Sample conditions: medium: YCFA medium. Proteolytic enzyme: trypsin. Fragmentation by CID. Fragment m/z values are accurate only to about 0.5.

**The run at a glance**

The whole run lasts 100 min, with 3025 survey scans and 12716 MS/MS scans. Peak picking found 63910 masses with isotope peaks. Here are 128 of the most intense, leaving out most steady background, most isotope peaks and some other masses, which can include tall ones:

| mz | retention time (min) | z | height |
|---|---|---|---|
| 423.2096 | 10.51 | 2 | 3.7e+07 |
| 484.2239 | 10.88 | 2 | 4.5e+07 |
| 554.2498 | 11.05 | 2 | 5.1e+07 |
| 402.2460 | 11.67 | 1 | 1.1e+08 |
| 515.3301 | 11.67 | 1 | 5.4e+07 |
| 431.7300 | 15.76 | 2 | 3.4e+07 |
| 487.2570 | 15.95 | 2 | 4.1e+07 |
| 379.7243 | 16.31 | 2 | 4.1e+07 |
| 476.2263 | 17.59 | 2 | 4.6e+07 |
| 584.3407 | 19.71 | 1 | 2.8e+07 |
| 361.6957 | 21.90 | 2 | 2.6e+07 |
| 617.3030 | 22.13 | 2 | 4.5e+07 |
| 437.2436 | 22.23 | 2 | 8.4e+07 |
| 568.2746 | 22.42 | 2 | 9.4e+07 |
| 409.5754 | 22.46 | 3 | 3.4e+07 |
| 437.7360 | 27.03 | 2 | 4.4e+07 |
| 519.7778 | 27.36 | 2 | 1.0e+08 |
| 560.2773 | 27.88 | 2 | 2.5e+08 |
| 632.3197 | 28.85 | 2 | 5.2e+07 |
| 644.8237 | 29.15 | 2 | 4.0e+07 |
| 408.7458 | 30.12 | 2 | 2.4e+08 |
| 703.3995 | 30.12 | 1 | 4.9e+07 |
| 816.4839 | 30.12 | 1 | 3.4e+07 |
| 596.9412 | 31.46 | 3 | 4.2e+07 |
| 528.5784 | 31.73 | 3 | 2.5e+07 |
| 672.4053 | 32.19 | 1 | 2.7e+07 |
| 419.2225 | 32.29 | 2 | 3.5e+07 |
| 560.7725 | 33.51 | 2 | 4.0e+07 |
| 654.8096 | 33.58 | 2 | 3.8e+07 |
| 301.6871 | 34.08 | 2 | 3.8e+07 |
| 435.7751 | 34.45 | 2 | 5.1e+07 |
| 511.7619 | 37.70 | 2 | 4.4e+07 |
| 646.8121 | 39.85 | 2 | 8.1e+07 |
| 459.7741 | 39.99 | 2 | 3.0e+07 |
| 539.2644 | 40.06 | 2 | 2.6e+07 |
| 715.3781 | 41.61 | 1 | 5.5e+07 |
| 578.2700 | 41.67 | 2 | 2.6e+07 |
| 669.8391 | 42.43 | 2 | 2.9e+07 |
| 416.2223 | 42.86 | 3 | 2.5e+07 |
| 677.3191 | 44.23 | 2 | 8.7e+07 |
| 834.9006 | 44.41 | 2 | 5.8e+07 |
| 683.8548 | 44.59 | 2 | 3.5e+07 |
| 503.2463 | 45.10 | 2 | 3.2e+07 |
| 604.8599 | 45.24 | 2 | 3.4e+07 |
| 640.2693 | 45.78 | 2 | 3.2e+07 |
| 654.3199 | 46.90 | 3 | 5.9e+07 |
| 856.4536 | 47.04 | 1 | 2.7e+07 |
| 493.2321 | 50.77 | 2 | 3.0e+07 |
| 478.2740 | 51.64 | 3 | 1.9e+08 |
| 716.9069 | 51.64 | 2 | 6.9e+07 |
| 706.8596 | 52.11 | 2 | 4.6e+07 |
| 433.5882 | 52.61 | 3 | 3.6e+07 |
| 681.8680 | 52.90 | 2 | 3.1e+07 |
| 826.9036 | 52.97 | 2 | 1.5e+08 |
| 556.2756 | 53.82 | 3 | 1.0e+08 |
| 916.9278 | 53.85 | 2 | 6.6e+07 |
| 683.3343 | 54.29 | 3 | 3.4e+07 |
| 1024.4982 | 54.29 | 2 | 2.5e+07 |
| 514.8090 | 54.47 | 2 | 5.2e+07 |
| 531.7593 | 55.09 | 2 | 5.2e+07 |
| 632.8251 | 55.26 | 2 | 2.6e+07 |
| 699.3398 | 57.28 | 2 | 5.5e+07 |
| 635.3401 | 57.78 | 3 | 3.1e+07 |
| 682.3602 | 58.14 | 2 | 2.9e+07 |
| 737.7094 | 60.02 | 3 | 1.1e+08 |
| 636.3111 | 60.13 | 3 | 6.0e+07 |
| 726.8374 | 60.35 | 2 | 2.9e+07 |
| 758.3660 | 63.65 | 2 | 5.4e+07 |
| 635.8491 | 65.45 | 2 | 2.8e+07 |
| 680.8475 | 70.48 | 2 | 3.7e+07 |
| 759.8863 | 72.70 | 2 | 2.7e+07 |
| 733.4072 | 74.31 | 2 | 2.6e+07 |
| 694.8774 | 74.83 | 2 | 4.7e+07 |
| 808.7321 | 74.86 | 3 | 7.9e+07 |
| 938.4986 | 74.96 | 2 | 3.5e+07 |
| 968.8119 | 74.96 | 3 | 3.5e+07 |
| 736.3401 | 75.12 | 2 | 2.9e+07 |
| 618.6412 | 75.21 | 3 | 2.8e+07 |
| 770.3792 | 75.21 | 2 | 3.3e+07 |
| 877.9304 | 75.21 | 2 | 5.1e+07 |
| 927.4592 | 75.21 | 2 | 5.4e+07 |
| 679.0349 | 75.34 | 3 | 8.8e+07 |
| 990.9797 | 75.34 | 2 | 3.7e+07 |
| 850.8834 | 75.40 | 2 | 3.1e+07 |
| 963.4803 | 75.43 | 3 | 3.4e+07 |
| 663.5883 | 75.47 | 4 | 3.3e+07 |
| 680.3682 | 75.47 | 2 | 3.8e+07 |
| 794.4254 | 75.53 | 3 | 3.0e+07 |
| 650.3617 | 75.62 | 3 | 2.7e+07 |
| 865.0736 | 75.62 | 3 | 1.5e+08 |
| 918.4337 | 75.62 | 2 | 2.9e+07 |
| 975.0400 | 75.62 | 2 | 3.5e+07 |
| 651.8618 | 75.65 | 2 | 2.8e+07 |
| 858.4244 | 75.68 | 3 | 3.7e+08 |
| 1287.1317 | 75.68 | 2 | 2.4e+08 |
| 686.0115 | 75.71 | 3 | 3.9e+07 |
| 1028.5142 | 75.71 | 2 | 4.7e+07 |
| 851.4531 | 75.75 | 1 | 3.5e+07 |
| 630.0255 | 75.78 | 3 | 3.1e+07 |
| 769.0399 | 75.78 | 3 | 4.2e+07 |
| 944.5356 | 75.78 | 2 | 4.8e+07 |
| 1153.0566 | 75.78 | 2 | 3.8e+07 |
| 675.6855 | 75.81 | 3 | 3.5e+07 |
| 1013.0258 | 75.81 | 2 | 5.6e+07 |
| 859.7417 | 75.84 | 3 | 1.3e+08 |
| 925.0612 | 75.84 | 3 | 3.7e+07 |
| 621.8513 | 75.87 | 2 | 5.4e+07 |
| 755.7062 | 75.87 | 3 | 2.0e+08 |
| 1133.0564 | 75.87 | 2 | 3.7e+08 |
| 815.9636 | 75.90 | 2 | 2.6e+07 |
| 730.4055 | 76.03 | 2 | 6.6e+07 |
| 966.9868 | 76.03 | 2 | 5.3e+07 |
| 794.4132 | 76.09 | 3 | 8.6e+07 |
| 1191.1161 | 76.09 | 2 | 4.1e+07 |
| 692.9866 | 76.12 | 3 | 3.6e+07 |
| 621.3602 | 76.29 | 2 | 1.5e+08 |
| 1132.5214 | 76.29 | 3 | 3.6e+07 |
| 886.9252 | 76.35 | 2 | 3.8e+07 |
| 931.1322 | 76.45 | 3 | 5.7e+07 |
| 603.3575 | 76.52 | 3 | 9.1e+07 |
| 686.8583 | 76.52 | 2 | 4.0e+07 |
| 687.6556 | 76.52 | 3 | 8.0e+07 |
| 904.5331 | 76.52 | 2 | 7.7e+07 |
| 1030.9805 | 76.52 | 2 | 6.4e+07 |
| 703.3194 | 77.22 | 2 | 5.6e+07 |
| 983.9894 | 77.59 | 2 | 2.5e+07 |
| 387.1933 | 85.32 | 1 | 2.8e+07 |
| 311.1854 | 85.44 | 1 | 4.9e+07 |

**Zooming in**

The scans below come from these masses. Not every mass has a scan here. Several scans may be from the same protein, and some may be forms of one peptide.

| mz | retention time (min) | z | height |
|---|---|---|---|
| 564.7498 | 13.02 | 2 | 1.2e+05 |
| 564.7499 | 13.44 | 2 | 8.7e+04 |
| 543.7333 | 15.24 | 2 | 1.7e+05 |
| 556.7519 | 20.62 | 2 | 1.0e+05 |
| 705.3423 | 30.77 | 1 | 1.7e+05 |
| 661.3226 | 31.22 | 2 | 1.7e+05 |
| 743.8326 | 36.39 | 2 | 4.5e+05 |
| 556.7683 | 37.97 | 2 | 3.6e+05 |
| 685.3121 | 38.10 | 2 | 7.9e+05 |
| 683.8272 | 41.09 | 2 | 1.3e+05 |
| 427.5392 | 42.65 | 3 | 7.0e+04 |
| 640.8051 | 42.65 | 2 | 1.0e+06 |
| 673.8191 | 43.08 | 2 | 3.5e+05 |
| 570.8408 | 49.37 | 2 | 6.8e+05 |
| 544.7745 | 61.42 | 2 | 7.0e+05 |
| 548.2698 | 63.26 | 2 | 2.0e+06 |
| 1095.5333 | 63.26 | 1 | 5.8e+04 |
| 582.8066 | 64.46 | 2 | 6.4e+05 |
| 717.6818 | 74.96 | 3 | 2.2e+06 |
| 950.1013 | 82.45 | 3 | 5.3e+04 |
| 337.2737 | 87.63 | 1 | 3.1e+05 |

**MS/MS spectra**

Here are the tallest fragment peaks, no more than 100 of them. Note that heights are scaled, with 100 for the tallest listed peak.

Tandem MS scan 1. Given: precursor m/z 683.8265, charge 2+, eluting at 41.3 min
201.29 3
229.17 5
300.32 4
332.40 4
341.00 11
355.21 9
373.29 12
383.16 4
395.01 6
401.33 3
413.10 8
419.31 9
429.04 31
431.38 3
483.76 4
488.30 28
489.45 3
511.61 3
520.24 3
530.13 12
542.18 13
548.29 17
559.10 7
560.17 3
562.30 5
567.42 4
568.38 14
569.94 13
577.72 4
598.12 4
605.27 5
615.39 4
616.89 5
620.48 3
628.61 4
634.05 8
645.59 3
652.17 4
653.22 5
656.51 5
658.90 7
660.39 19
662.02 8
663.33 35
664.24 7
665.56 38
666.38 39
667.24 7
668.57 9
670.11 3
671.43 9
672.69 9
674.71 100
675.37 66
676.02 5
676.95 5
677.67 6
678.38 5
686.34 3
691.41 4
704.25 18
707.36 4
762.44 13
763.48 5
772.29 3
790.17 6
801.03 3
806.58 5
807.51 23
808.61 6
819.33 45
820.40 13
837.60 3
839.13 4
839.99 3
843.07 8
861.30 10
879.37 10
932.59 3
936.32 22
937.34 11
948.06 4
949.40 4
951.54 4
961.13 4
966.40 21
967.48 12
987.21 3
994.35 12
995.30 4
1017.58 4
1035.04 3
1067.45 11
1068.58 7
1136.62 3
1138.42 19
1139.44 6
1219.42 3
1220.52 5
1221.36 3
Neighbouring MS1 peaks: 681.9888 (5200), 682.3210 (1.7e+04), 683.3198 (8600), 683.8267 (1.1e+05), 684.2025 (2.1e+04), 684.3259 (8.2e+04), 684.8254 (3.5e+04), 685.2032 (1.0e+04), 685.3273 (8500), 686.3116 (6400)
Explained peaks: 373.29 (y3 +PEK); 488.30 (y4 +D); 660.39 (y6 +TA); 807.51 (y7 +F); 1136.62 (y10 +TVE); 431.38 (b4); 707.36 (b6 +EF); 879.37 (b8 +TA); 1220.52 (b11 +DPE); 355.21 (y3-H2O); 1017.58 (y9-H2O); 542.18 (b5-H2O or y5-NH3); 674.71 (precursor-H2O²⁺); 489.45 (y4 13C); 808.61 (y7 13C); 1221.36 (b11 13C)
Best hit: ETTVEFTADPEK - 90%
From: UDP-N-acetyl-D-galactosamine dehydrogenase (SAMN02745229_01345, A0A1M5XVC5, Butyrivibrio fibrisolvens)

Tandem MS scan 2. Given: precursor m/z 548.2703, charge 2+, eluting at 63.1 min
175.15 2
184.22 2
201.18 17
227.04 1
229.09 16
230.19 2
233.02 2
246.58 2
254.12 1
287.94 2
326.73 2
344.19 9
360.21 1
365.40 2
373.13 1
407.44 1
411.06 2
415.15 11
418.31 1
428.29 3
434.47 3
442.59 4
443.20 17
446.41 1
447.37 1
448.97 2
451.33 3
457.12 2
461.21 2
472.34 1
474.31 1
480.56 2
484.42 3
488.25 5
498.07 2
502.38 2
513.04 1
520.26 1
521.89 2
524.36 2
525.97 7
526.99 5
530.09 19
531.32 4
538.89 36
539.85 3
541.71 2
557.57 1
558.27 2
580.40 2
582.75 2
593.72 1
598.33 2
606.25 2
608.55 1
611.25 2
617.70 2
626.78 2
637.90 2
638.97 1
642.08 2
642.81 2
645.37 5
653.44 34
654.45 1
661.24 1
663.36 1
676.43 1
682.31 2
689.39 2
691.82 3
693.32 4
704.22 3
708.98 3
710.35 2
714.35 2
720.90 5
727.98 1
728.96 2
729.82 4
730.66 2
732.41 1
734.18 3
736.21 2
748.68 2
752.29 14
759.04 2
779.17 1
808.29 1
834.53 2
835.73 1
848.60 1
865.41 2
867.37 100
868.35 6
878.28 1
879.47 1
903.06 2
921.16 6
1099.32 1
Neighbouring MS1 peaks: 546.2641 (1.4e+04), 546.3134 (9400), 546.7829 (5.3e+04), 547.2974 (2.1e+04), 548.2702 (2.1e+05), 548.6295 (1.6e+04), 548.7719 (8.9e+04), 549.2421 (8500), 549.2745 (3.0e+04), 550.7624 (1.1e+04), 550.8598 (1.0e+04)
Explained peaks: 175.15 (y1 +R); 451.33 (y3 +YL); 653.44 (y5 +DS); 752.29 (y6 +V); 867.37 (y7 +D); 229.09 (b2 +DI); 344.19 (b3 +D); 443.20 (b4 +V); 645.37 (b6 +DS); 201.18 (a2); 415.15 (a4); 538.89 (precursor-H2O²⁺); 654.45 (y5 13C); 868.35 (y7 13C)
Best hit: DIDVDSYLR - 99%
From: Metal-dependent carboxypeptidase (SAMN02745229_03509, A0A1M6DD44, Butyrivibrio fibrisolvens)

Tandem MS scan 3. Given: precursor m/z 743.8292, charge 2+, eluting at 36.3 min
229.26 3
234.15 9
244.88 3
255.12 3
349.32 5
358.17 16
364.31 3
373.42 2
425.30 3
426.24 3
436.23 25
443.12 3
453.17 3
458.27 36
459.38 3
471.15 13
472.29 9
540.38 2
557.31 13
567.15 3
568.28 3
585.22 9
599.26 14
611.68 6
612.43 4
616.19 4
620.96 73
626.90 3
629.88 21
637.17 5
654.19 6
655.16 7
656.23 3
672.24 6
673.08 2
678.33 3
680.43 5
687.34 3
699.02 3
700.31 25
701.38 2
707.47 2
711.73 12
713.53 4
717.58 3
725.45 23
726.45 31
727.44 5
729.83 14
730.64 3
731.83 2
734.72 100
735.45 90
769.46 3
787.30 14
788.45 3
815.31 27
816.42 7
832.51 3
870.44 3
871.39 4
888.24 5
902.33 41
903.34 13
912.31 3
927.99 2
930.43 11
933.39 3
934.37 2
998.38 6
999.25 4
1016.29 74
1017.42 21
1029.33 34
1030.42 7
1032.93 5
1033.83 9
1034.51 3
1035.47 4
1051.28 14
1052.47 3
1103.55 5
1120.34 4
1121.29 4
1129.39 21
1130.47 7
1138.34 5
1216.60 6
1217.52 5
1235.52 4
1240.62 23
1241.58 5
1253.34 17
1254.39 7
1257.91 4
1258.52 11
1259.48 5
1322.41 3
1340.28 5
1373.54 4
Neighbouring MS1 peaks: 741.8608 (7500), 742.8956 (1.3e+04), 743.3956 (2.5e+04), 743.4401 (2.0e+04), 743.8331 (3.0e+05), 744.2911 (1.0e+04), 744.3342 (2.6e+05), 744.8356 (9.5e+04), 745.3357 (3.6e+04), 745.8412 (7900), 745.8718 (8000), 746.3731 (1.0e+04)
Explained peaks: 234.15 (y2 +SK); 436.23 (y4 +SD); 599.26 (y5 +Y); 700.31 (y6 +T); 815.31 (y7 +D); 902.33 (y8 +S); 1016.29 (y9 +N); 1129.39 (y10 +L); 1258.52 (y11 +E); 629.88 (y11²⁺); 1373.54 (y12 +D); 358.17 (b3 +IDE); 471.15 (b4 +L); 585.22 (b5 +N); 672.24 (b6 +S); 787.30 (b7 +D); 1051.28 (b9 +TY); 1253.34 (b11 +SD); 998.38 (y9-H2O); 620.96 (y11-H2O²⁺); 453.17 (b4-H2O); 567.15 (b5-H2O); 568.28 (b5-NH3); 654.19 (b6-H2O); 655.16 (b6-NH3); 870.44 (b8-H2O); 871.39 (b8-NH3); 1120.34 (b10-H2O); 1235.52 (b11-H2O); 1322.41 (b12-H2O); 557.31 (a5); 734.72 (precursor-H2O²⁺); 656.23 (b6-NH3 13C); 673.08 (b6 13C); 701.38 (y6 13C); 788.45 (b7 13C); 816.42 (y7 13C); 903.34 (y8 13C); 1017.42 (y9 13C); 1052.47 (b9 13C); 1130.47 (y10 13C); 1254.39 (b11 13C); 1259.48 (y11 13C)
Best hit: IDELNSDTYSDSK - 99%
From: Uncharacterized protein (SAMN02745229_00408, A0A1M5SUX1, Butyrivibrio fibrisolvens)

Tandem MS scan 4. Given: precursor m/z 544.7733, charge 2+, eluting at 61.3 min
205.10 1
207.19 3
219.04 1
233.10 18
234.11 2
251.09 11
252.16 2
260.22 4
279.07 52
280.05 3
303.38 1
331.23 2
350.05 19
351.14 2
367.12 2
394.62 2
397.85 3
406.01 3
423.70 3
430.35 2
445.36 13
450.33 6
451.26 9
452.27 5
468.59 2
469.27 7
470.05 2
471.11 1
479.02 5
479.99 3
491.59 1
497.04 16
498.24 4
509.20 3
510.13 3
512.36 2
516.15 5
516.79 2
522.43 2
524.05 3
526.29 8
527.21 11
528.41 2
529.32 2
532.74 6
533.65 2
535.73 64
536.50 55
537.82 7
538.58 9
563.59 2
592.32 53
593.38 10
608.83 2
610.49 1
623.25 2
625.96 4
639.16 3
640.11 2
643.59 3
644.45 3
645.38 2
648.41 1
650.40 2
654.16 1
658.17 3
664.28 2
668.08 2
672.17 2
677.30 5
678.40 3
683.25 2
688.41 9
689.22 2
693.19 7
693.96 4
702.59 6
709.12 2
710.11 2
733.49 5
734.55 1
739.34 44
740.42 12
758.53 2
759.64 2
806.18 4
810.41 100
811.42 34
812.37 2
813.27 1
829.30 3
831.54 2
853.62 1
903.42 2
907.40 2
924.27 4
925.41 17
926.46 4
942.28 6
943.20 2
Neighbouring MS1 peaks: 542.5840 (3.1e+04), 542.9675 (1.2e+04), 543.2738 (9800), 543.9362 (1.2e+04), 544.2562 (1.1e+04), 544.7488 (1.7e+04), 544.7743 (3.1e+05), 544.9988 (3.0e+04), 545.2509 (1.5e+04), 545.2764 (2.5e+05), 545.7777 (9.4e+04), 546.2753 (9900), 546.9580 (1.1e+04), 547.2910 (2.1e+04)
Explained peaks: 260.22 (y2 +LK); 331.23 (y3 +A); 445.36 (y4 +N); 592.32 (y5 +F); 739.34 (y6 +F); 810.41 (y7 +A); 925.41 (y8 +D); 279.07 (b2 +YD); 350.05 (b3 +A); 497.04 (b4 +F); 829.30 (b7 +FNA); 907.40 (y8-H2O); 924.27 (b8-H2O); 251.09 (a2); 535.73 (precursor-H2O²⁺); 351.14 (b3 13C); 498.24 (b4 13C); 593.38 (y5 13C); 740.42 (y6 13C); 811.42 (y7 13C); 926.46 (y8 13C)
Best hit: YDAFFNALK - 99%
From: Metal-dependent carboxypeptidase (SAMN02745229_03509, A0A1M6DD44, Butyrivibrio fibrisolvens)

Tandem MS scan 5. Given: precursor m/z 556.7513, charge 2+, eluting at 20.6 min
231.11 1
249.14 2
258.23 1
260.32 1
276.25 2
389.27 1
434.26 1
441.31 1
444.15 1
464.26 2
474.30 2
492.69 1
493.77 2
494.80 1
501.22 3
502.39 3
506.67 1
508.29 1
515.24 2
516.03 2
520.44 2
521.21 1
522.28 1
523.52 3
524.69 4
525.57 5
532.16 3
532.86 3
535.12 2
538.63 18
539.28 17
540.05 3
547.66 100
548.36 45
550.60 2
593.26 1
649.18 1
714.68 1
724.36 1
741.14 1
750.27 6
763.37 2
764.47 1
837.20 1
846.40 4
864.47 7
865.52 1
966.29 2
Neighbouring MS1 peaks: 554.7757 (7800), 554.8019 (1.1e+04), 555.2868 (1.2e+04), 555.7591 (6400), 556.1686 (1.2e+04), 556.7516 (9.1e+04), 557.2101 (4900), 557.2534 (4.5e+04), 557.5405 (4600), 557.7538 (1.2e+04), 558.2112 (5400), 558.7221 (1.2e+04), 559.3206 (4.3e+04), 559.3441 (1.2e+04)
Explained peaks: 520.44 (y4); 763.37 (y6 +NE); 864.47 (y7 +T); 249.14 (b2 +M(ox)T); 846.40 (y7-H2O); 474.30 (y8-H2O²⁺); 547.66 (precursor-H2O²⁺); 764.47 (y6 13C); 865.52 (y7 13C)
Best hit: M(ox)TTNEMIEK - 99%
From: Metal-dependent carboxypeptidase (SAMN02745229_03509, A0A1M6DD44, Butyrivibrio fibrisolvens)

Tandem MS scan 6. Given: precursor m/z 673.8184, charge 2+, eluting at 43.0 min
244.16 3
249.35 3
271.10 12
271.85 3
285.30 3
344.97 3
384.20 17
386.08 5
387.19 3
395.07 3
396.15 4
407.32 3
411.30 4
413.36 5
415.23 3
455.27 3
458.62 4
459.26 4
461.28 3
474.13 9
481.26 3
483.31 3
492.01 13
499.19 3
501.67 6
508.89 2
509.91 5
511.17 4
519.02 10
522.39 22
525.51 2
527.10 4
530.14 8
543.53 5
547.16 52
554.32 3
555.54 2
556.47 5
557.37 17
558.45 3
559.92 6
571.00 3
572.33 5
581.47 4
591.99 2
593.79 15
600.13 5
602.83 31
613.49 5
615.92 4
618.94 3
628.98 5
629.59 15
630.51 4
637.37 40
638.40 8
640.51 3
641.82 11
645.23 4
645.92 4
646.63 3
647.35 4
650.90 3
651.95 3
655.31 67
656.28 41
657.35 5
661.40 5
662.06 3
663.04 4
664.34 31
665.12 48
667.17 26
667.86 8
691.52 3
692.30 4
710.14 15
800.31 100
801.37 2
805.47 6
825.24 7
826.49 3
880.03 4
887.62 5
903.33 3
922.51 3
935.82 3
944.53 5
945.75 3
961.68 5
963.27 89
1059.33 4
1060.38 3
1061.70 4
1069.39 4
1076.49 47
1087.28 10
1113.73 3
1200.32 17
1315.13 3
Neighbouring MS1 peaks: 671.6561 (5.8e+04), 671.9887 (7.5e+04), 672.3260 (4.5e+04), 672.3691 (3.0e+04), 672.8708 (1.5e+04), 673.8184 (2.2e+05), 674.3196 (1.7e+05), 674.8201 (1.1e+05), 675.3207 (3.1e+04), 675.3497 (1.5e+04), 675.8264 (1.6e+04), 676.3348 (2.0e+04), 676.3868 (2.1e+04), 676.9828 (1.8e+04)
Explained peaks: 407.32 (y3 +M(ox)LK); 522.39 (y4 +D); 637.37 (y5 +D); 800.31 (y6 +Y); 963.27 (y7 +Y); 1076.49 (y8 +L); 602.83 (y9²⁺ +Q); 271.10 (b3 +AAQ); 384.20 (b4 +L); 547.16 (b5 +Y); 710.14 (b6 +Y); 825.24 (b7 +D); 1087.28 (b9 +DM(ox)); 1200.32 (b10 +L); 593.79 (y9-H2O²⁺); 692.30 (b6-H2O); 1069.39 (b9-H2O); 665.12 (precursor-H2O²⁺); 638.40 (y5 13C); 801.37 (y6 13C)
Best hit: AAQLYYDDM(ox)LK - 99%
From: Metal-dependent carboxypeptidase (SAMN02745229_03509, A0A1M6DD44, Butyrivibrio fibrisolvens)

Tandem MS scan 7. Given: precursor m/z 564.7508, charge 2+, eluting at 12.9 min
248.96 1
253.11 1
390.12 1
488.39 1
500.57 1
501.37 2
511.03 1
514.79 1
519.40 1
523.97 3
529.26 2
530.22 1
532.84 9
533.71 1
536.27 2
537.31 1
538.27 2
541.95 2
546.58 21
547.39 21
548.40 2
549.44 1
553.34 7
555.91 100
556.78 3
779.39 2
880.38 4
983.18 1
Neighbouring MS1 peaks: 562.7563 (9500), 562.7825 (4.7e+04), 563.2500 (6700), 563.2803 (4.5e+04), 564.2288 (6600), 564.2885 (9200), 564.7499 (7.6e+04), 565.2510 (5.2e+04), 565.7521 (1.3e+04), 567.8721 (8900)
Explained peaks: 536.27 (y4); 880.38 (y7 +TNE); 555.91 (precursor-H2O²⁺)
Best hit: M(ox)TTNEM(ox)IEK - 90%
From: Metal-dependent carboxypeptidase (SAMN02745229_03509, A0A1M6DD44, Butyrivibrio fibrisolvens)

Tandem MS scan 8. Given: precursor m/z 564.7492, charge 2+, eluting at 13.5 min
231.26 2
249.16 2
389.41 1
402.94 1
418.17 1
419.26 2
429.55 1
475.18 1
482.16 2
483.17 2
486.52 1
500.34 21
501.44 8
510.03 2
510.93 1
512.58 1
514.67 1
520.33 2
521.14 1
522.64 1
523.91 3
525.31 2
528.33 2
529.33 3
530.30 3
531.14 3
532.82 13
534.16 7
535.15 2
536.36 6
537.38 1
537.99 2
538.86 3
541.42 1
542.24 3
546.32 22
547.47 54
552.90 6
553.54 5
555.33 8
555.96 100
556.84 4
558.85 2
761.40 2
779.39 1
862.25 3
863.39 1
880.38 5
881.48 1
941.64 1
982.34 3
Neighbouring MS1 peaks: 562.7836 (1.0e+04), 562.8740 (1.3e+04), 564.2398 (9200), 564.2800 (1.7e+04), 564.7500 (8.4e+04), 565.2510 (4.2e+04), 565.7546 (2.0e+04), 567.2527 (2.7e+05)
Compared with scan 5, this peptide measures about 16.00 Da heavier. Shared peaks include that scan's b2. Shifted by that mass: that scan's y4 to 536.36, y7 to 880.38.
Explained peaks: 536.36 (y4); 880.38 (y7 +TNE); 249.16 (b2 +M(ox)T); 982.34 (b8); 555.96 (precursor-H2O²⁺); 537.38 (y4 13C); 881.48 (y7 13C)
Best hit: M(ox)TTNEM(ox)IEK - 99%
From: Metal-dependent carboxypeptidase (SAMN02745229_03509, A0A1M6DD44, Butyrivibrio fibrisolvens)

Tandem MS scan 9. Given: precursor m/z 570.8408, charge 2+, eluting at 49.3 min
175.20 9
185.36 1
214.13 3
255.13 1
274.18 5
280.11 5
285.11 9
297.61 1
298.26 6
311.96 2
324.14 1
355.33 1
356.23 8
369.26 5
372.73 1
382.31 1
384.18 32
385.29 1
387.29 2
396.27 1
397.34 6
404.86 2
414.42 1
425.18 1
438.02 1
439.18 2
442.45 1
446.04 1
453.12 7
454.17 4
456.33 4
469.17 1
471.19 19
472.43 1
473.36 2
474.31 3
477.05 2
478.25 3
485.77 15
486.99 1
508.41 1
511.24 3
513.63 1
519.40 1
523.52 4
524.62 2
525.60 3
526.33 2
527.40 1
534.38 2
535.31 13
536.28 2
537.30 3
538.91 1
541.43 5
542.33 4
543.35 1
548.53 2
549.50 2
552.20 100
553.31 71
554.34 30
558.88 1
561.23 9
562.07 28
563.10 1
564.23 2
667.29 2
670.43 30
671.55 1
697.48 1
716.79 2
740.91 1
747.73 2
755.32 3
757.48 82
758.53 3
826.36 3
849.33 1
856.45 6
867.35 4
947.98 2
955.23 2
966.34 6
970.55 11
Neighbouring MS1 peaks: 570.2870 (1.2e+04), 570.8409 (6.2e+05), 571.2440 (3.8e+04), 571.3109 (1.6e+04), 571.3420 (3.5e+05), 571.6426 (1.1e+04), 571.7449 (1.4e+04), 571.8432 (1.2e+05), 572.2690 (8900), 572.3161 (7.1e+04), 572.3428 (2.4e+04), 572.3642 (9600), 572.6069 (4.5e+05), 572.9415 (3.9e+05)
Explained peaks: 175.20 (y1 +R); 274.18 (y2 +V); 474.31 (y4 +SL); 670.43 (y6 +VP); 757.48 (y7 +S); 856.45 (y8 +V); 970.55 (y9 +N); 485.77 (y9²⁺); 535.31 (y10²⁺ +V); 285.11 (b3 +AVN); 384.18 (b4 +V); 471.19 (b5 +S); 867.35 (b9); 369.26 (y3-H2O); 456.33 (y4-H2O); 552.20 (b6-H2O); 356.23 (a4); 562.07 (precursor-H2O²⁺); 385.29 (b4 13C); 671.55 (y6 13C); 758.53 (y7 13C)
Best hit: AVNVSVPSLVR - 99%
From: Metal-dependent carboxypeptidase (SAMN02745229_03509, A0A1M6DD44, Butyrivibrio fibrisolvens)

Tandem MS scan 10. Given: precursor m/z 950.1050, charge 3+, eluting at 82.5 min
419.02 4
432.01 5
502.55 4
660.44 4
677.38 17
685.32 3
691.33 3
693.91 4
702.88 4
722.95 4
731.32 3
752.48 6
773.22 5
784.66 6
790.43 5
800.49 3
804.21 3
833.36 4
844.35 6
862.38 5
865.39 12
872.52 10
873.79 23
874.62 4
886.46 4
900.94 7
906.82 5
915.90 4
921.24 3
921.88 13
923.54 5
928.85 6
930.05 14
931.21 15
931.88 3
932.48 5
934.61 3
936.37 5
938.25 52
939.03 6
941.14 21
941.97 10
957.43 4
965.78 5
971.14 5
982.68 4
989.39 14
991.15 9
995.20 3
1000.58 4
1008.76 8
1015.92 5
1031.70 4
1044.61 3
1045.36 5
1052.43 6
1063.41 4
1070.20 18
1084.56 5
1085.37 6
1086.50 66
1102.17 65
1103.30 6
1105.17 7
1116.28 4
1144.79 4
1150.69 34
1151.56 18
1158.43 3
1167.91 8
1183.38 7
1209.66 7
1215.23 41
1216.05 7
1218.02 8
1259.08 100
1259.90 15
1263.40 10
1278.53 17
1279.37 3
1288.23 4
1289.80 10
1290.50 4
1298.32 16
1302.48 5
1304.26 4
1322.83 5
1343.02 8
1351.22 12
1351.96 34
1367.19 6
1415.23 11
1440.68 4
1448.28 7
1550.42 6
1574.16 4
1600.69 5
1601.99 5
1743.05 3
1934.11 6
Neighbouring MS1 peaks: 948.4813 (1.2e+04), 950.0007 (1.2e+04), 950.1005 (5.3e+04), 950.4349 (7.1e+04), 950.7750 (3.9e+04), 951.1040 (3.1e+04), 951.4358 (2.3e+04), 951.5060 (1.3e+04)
Explained peaks: 419.02 (y4); 677.38 (y6 +EE); 790.43 (y7 +I); 989.39 (b8); 1102.17 (b9 +L); 1298.32 (b11 +PV); 872.52 (b15²⁺); 1086.50 (b19²⁺); 1150.69 (b20²⁺ +E); 1215.23 (b21²⁺ +E); 1259.08 (b22²⁺ +S); 1351.96 (b24²⁺ +GQ); 773.22 (y7-NH3); 1278.53 (b23-H2O²⁺); 1103.30 (b9 13C)
Best hit: DYFATFDELPVFNAIEDAIEESGQQ - 90%
From: Diaminopimelate decarboxylase (SAMN02745229_00903, A0A1M5W4P7, Butyrivibrio fibrisolvens)

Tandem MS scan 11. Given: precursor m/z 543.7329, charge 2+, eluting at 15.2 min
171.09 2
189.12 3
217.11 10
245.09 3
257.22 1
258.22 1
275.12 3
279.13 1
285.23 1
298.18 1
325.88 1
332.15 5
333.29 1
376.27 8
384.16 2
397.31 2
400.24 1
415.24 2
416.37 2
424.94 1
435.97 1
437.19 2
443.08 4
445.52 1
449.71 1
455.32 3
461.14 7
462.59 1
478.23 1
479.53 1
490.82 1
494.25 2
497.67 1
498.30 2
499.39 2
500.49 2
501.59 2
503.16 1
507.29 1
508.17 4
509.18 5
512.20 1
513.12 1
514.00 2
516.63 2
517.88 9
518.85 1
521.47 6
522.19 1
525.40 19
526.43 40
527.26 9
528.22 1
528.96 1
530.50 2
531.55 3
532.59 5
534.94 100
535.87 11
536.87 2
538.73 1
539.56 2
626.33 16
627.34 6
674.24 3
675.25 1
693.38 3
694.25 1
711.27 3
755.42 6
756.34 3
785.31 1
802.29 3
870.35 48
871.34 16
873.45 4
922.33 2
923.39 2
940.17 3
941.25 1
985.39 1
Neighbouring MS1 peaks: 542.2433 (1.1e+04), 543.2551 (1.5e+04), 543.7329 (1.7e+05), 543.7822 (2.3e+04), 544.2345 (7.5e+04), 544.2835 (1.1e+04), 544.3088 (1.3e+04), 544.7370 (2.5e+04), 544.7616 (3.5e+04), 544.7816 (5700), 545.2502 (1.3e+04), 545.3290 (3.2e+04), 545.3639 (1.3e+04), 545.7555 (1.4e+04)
Explained peaks: 275.12 (y2 +QK); 376.27 (y3 +T); 626.33 (y5 +SY); 755.42 (y6 +E); 870.35 (y7 +D); 217.11 (b2 +TD); 332.15 (b3 +D); 461.14 (b4 +E); 711.27 (b6 +SY); 443.08 (b4-H2O); 693.38 (b6-H2O); 189.12 (a2); 534.94 (precursor-H2O²⁺); 627.34 (y5 13C); 694.25 (b6-H2O 13C); 756.34 (y6 13C); 871.34 (y7 13C)
Best hit: TDDESYTQK - 99%
From: Uncharacterized protein (SAMN02745229_02538, A0A1M5ZQ14, Butyrivibrio fibrisolvens)

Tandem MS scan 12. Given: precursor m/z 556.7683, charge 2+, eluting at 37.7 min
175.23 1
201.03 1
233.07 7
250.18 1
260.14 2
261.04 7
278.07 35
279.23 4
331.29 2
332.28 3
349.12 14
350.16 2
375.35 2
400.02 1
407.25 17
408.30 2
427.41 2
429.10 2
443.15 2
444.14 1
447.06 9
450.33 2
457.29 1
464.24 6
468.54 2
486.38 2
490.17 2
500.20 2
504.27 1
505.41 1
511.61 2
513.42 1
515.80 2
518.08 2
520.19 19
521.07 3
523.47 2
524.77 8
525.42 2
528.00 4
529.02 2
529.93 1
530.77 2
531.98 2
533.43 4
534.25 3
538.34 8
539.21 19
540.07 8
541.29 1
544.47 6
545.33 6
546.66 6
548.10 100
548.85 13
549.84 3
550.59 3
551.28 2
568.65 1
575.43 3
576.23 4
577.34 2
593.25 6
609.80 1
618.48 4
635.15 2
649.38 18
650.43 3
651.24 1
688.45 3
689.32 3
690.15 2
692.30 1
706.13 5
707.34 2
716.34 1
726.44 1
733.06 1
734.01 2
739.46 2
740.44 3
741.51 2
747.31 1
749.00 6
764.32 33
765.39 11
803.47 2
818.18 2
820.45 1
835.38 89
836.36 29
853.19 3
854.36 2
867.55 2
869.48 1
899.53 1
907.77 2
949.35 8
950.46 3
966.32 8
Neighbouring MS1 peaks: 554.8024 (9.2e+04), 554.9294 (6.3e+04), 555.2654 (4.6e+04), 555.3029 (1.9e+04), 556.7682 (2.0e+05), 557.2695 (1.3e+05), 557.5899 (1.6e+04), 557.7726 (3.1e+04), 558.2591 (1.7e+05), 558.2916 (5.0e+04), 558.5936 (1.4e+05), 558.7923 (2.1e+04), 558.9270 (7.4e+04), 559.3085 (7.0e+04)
Explained peaks: 407.25 (y3 +M(ox)IK); 520.19 (y4 +I); 649.38 (y5 +E); 764.32 (y6 +D); 835.38 (y7 +A); 278.07 (b2 +YN); 349.12 (b3 +A); 464.24 (b4 +D); 593.25 (b5 +E); 706.13 (b6 +I); 853.19 (b7 +M(ox)); 966.32 (b8 +I); 261.04 (b2-NH3); 447.06 (b4-NH3); 576.23 (b5-NH3); 689.32 (b6-NH3); 949.35 (y8 or b8-NH3); 548.10 (precursor-H2O²⁺); 350.16 (b3 13C); 408.30 (y3 13C); 521.07 (y4 13C); 577.34 (b5-NH3 13C); 650.43 (y5 13C); 690.15 (b6-NH3 13C); 765.39 (y6 13C); 854.36 (b7 13C)
Best hit: YNADEIM(ox)IK - 99%
From: Metal-dependent carboxypeptidase (SAMN02745229_03509, A0A1M6DD44, Butyrivibrio fibrisolvens)

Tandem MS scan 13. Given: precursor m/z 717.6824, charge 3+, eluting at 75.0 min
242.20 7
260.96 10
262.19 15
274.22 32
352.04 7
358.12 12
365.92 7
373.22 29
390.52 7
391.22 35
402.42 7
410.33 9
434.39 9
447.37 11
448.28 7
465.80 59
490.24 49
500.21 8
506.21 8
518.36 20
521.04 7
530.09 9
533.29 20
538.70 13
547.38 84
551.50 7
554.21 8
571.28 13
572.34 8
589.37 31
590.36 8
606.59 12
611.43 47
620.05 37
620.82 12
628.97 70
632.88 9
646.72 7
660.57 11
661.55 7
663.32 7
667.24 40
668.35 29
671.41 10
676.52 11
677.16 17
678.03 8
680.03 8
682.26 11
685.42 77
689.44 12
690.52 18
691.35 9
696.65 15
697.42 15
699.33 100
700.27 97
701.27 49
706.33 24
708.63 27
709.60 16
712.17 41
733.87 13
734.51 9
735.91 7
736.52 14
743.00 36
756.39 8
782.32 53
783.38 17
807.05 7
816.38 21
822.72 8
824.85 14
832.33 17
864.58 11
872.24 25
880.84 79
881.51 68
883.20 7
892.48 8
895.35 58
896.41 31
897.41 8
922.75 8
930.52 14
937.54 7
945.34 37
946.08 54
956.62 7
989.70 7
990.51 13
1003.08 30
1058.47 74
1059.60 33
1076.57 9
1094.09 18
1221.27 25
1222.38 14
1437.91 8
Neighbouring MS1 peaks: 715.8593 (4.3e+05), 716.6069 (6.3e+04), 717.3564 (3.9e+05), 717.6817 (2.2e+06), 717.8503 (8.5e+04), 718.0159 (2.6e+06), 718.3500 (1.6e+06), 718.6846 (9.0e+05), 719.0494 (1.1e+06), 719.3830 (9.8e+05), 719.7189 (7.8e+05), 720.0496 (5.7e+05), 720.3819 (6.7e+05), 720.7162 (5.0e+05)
Explained peaks: 262.19 (y2 +DK); 391.22 (y3 +E); 667.24 (y5 +YL); 782.32 (y6 +D); 895.35 (y7 +L); 1058.47 (y8 +Y); 611.43 (y9²⁺ +Y); 660.57 (y16³⁺); 358.12 (b4); 816.38 (b8); 930.52 (b9 +N); 465.80 (b9²⁺); 547.38 (b10²⁺ +Y); 628.97 (b11²⁺ +Y); 685.42 (b12²⁺ +L); 743.00 (b13²⁺ +D); 824.85 (b14²⁺ +Y); 880.84 (b15²⁺ +L); 945.34 (b16²⁺ +E); 1003.08 (b17²⁺ +D); 373.22 (y3-H2O); 699.33 (b7-H2O); 676.52 (b12-H2O²⁺); 733.87 (b13-H2O²⁺); 783.38 (y6 13C); 896.41 (y7 13C); 1059.60 (y8 13C)
Best hit: ATGKPFDVNYYLDYLEDK - 99%
From: Metal-dependent carboxypeptidase (SAMN02745229_03509, A0A1M6DD44, Butyrivibrio fibrisolvens)

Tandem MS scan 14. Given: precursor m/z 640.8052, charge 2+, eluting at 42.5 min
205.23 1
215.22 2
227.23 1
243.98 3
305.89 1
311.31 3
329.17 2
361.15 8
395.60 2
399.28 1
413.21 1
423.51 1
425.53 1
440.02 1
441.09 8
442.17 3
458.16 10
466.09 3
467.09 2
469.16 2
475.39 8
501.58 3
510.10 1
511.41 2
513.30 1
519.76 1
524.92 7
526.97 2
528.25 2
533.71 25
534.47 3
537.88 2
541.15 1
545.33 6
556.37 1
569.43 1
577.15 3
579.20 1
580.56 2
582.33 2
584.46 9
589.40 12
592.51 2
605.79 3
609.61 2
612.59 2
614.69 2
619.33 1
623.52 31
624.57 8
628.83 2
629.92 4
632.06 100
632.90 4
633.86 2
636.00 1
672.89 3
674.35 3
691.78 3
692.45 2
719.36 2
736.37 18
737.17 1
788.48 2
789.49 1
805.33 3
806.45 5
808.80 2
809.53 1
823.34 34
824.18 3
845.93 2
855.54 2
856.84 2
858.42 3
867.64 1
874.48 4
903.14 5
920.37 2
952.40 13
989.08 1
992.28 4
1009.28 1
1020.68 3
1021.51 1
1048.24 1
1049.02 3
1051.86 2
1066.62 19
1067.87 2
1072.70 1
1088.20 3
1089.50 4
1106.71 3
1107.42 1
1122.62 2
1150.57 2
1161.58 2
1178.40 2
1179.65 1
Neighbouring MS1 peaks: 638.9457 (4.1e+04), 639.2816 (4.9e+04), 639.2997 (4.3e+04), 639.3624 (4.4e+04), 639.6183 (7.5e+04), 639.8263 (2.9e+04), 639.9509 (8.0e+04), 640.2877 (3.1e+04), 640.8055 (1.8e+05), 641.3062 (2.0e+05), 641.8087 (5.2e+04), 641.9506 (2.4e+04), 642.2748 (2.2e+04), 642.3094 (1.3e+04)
Explained peaks: 361.15 (y2 +WR); 475.39 (y3 +N); 589.40 (y4 +N); 736.37 (y5 +F); 823.34 (y6 +S); 952.40 (y7 +E); 1066.62 (y8 +N); 533.71 (y8²⁺); 584.46 (y9²⁺ +T); 545.33 (b5); 692.45 (b6 +F); 920.37 (b8 +NN); 1106.71 (b9 +W); 805.33 (y6-H2O); 311.31 (b3-H2O); 441.09 (b4-NH3); 674.35 (b6-H2O); 788.48 (b7-H2O); 1089.50 (b9-NH3); 458.16 (b4 or y3-NH3); 632.06 (precursor-H2O²⁺); 442.17 (b4-NH3 13C); 789.49 (b7-H2O 13C); 824.18 (y6 13C)
Best hit: LTNESFNNWR - 99%
From: Metal-dependent carboxypeptidase (SAMN02745229_03509, A0A1M6DD44, Butyrivibrio fibrisolvens)

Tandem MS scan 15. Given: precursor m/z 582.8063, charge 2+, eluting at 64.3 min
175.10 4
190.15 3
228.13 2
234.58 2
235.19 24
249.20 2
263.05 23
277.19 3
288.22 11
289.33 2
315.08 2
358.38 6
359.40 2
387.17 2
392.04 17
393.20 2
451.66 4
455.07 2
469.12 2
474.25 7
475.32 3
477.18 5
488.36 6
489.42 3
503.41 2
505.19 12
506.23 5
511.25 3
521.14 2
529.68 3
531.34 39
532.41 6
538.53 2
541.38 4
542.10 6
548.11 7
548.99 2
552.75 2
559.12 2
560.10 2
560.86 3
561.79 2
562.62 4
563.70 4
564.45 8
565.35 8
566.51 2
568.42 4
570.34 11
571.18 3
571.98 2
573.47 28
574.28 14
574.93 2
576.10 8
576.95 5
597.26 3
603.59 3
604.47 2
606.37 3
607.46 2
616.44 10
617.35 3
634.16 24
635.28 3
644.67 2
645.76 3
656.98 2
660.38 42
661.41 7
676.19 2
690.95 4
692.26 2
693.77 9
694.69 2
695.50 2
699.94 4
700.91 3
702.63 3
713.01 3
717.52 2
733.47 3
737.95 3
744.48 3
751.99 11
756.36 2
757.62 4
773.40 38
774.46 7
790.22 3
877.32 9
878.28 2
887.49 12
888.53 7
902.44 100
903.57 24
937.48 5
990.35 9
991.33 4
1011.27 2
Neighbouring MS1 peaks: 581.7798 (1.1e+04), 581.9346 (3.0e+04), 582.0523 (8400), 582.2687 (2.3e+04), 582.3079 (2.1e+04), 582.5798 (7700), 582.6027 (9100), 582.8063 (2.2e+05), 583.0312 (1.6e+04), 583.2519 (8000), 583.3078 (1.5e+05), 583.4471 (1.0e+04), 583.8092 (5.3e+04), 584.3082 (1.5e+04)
Explained peaks: 175.10 (y1 +R); 288.22 (y2 +L); 474.25 (y3 +W); 531.34 (y4 +G); 660.38 (y5 +E); 773.40 (y6 +I); 902.44 (y7 +E); 263.05 (b2 +YV); 392.04 (b3 +E); 505.19 (b4 +I); 634.16 (b5 +E); 877.32 (b7 +GW); 990.35 (b8 +L); 235.19 (a2); 393.20 (b3 13C); 475.32 (y3 13C); 506.23 (b4 13C); 532.41 (y4 13C); 635.28 (b5 13C); 661.41 (y5 13C); 774.46 (y6 13C); 878.28 (b7 13C); 903.57 (y7 13C); 991.33 (b8 13C)
Best hit: YVEIEGWLR - 99%
From: Metal-dependent carboxypeptidase (SAMN02745229_03509, A0A1M6DD44, Butyrivibrio fibrisolvens)

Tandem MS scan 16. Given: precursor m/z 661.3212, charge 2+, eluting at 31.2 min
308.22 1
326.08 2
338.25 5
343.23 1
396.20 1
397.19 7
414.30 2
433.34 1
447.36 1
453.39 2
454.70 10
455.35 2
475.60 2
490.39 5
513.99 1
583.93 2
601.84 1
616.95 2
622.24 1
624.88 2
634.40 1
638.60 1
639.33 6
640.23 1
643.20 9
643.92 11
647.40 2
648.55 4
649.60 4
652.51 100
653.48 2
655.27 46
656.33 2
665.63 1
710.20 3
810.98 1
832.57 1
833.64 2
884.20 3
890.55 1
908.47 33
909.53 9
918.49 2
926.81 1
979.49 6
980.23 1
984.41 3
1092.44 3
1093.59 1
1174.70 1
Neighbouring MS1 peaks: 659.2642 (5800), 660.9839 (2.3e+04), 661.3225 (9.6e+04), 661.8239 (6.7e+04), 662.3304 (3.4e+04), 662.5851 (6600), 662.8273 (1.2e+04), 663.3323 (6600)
Explained peaks: 338.25 (y2 +YR); 639.33 (y5 +GED); 710.20 (y6 +A); 908.47 (y8 +PT); 454.70 (y8²⁺); 979.49 (y9 +A); 490.39 (y9²⁺); 1092.44 (y10 +I); 414.30 (b4); 984.41 (b10); 326.08 (b3-NH3); 652.51 (precursor-H2O²⁺); 640.23 (y5 13C); 909.53 (y8 13C); 1093.59 (y10 13C)
Best hit: QTIAPTAGEDYR - 99%
From: Metal-dependent carboxypeptidase (SAMN02745229_03509, A0A1M6DD44, Butyrivibrio fibrisolvens)

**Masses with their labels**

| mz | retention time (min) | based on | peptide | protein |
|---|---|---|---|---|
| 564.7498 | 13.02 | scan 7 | M(ox)TTNEM(ox)IEK | Metal-dependent carboxypeptidase (A0A1M6DD44) |
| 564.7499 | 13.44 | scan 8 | M(ox)TTNEM(ox)IEK | Metal-dependent carboxypeptidase (A0A1M6DD44) |
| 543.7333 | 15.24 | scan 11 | TDDESYTQK | Uncharacterized protein (A0A1M5ZQ14) |
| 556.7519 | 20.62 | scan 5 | M(ox)TTNEMIEK | Metal-dependent carboxypeptidase (A0A1M6DD44) |
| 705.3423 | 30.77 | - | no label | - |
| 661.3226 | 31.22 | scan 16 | QTIAPTAGEDYR | Metal-dependent carboxypeptidase (A0A1M6DD44) |
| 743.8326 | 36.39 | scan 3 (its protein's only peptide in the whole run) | IDELNSDTYSDSK | Uncharacterized protein (A0A1M5SUX1) (rests on one peptide) |
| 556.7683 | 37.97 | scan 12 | YNADEIM(ox)IK | Metal-dependent carboxypeptidase (A0A1M6DD44) |
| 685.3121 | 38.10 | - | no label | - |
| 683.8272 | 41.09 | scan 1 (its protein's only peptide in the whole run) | ETTVEFTADPEK | UDP-N-acetyl-D-galactosamine dehydrogenase (A0A1M5XVC5) (rests on one peptide) |
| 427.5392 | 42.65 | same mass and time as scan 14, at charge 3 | LTNESFNNWR | Metal-dependent carboxypeptidase (A0A1M6DD44) |
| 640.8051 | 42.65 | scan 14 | LTNESFNNWR | Metal-dependent carboxypeptidase (A0A1M6DD44) |
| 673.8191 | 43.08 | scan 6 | AAQLYYDDM(ox)LK | Metal-dependent carboxypeptidase (A0A1M6DD44) |
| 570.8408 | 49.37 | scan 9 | AVNVSVPSLVR | Metal-dependent carboxypeptidase (A0A1M6DD44) |
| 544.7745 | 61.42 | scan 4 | YDAFFNALK | Metal-dependent carboxypeptidase (A0A1M6DD44) |
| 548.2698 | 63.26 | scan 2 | DIDVDSYLR | Metal-dependent carboxypeptidase (A0A1M6DD44) |
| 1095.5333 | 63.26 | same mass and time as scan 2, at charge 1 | DIDVDSYLR | Metal-dependent carboxypeptidase (A0A1M6DD44) |
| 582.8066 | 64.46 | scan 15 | YVEIEGWLR | Metal-dependent carboxypeptidase (A0A1M6DD44) |
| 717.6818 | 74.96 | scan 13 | ATGKPFDVNYYLDYLEDK | Metal-dependent carboxypeptidase (A0A1M6DD44) |
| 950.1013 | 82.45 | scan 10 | DYFATFDELPVFNAIEDAIEESGQQ | Diaminopimelate decarboxylase (A0A1M5W4P7) |
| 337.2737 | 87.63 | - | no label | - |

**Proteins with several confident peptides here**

- Scans 2, 4, 5, 6, 7, 8, 9, 12, 13, 14, 15 and 16: 10 peptides of Metal-dependent carboxypeptidase (SAMN02745229_03509, A0A1M6DD44, Butyrivibrio fibrisolvens). These scans cover residues 1-9, 32-43, 83-93, 108-117, 169-177, 336-346, 435-443, 447-455 and 465-491 of its 498 residues.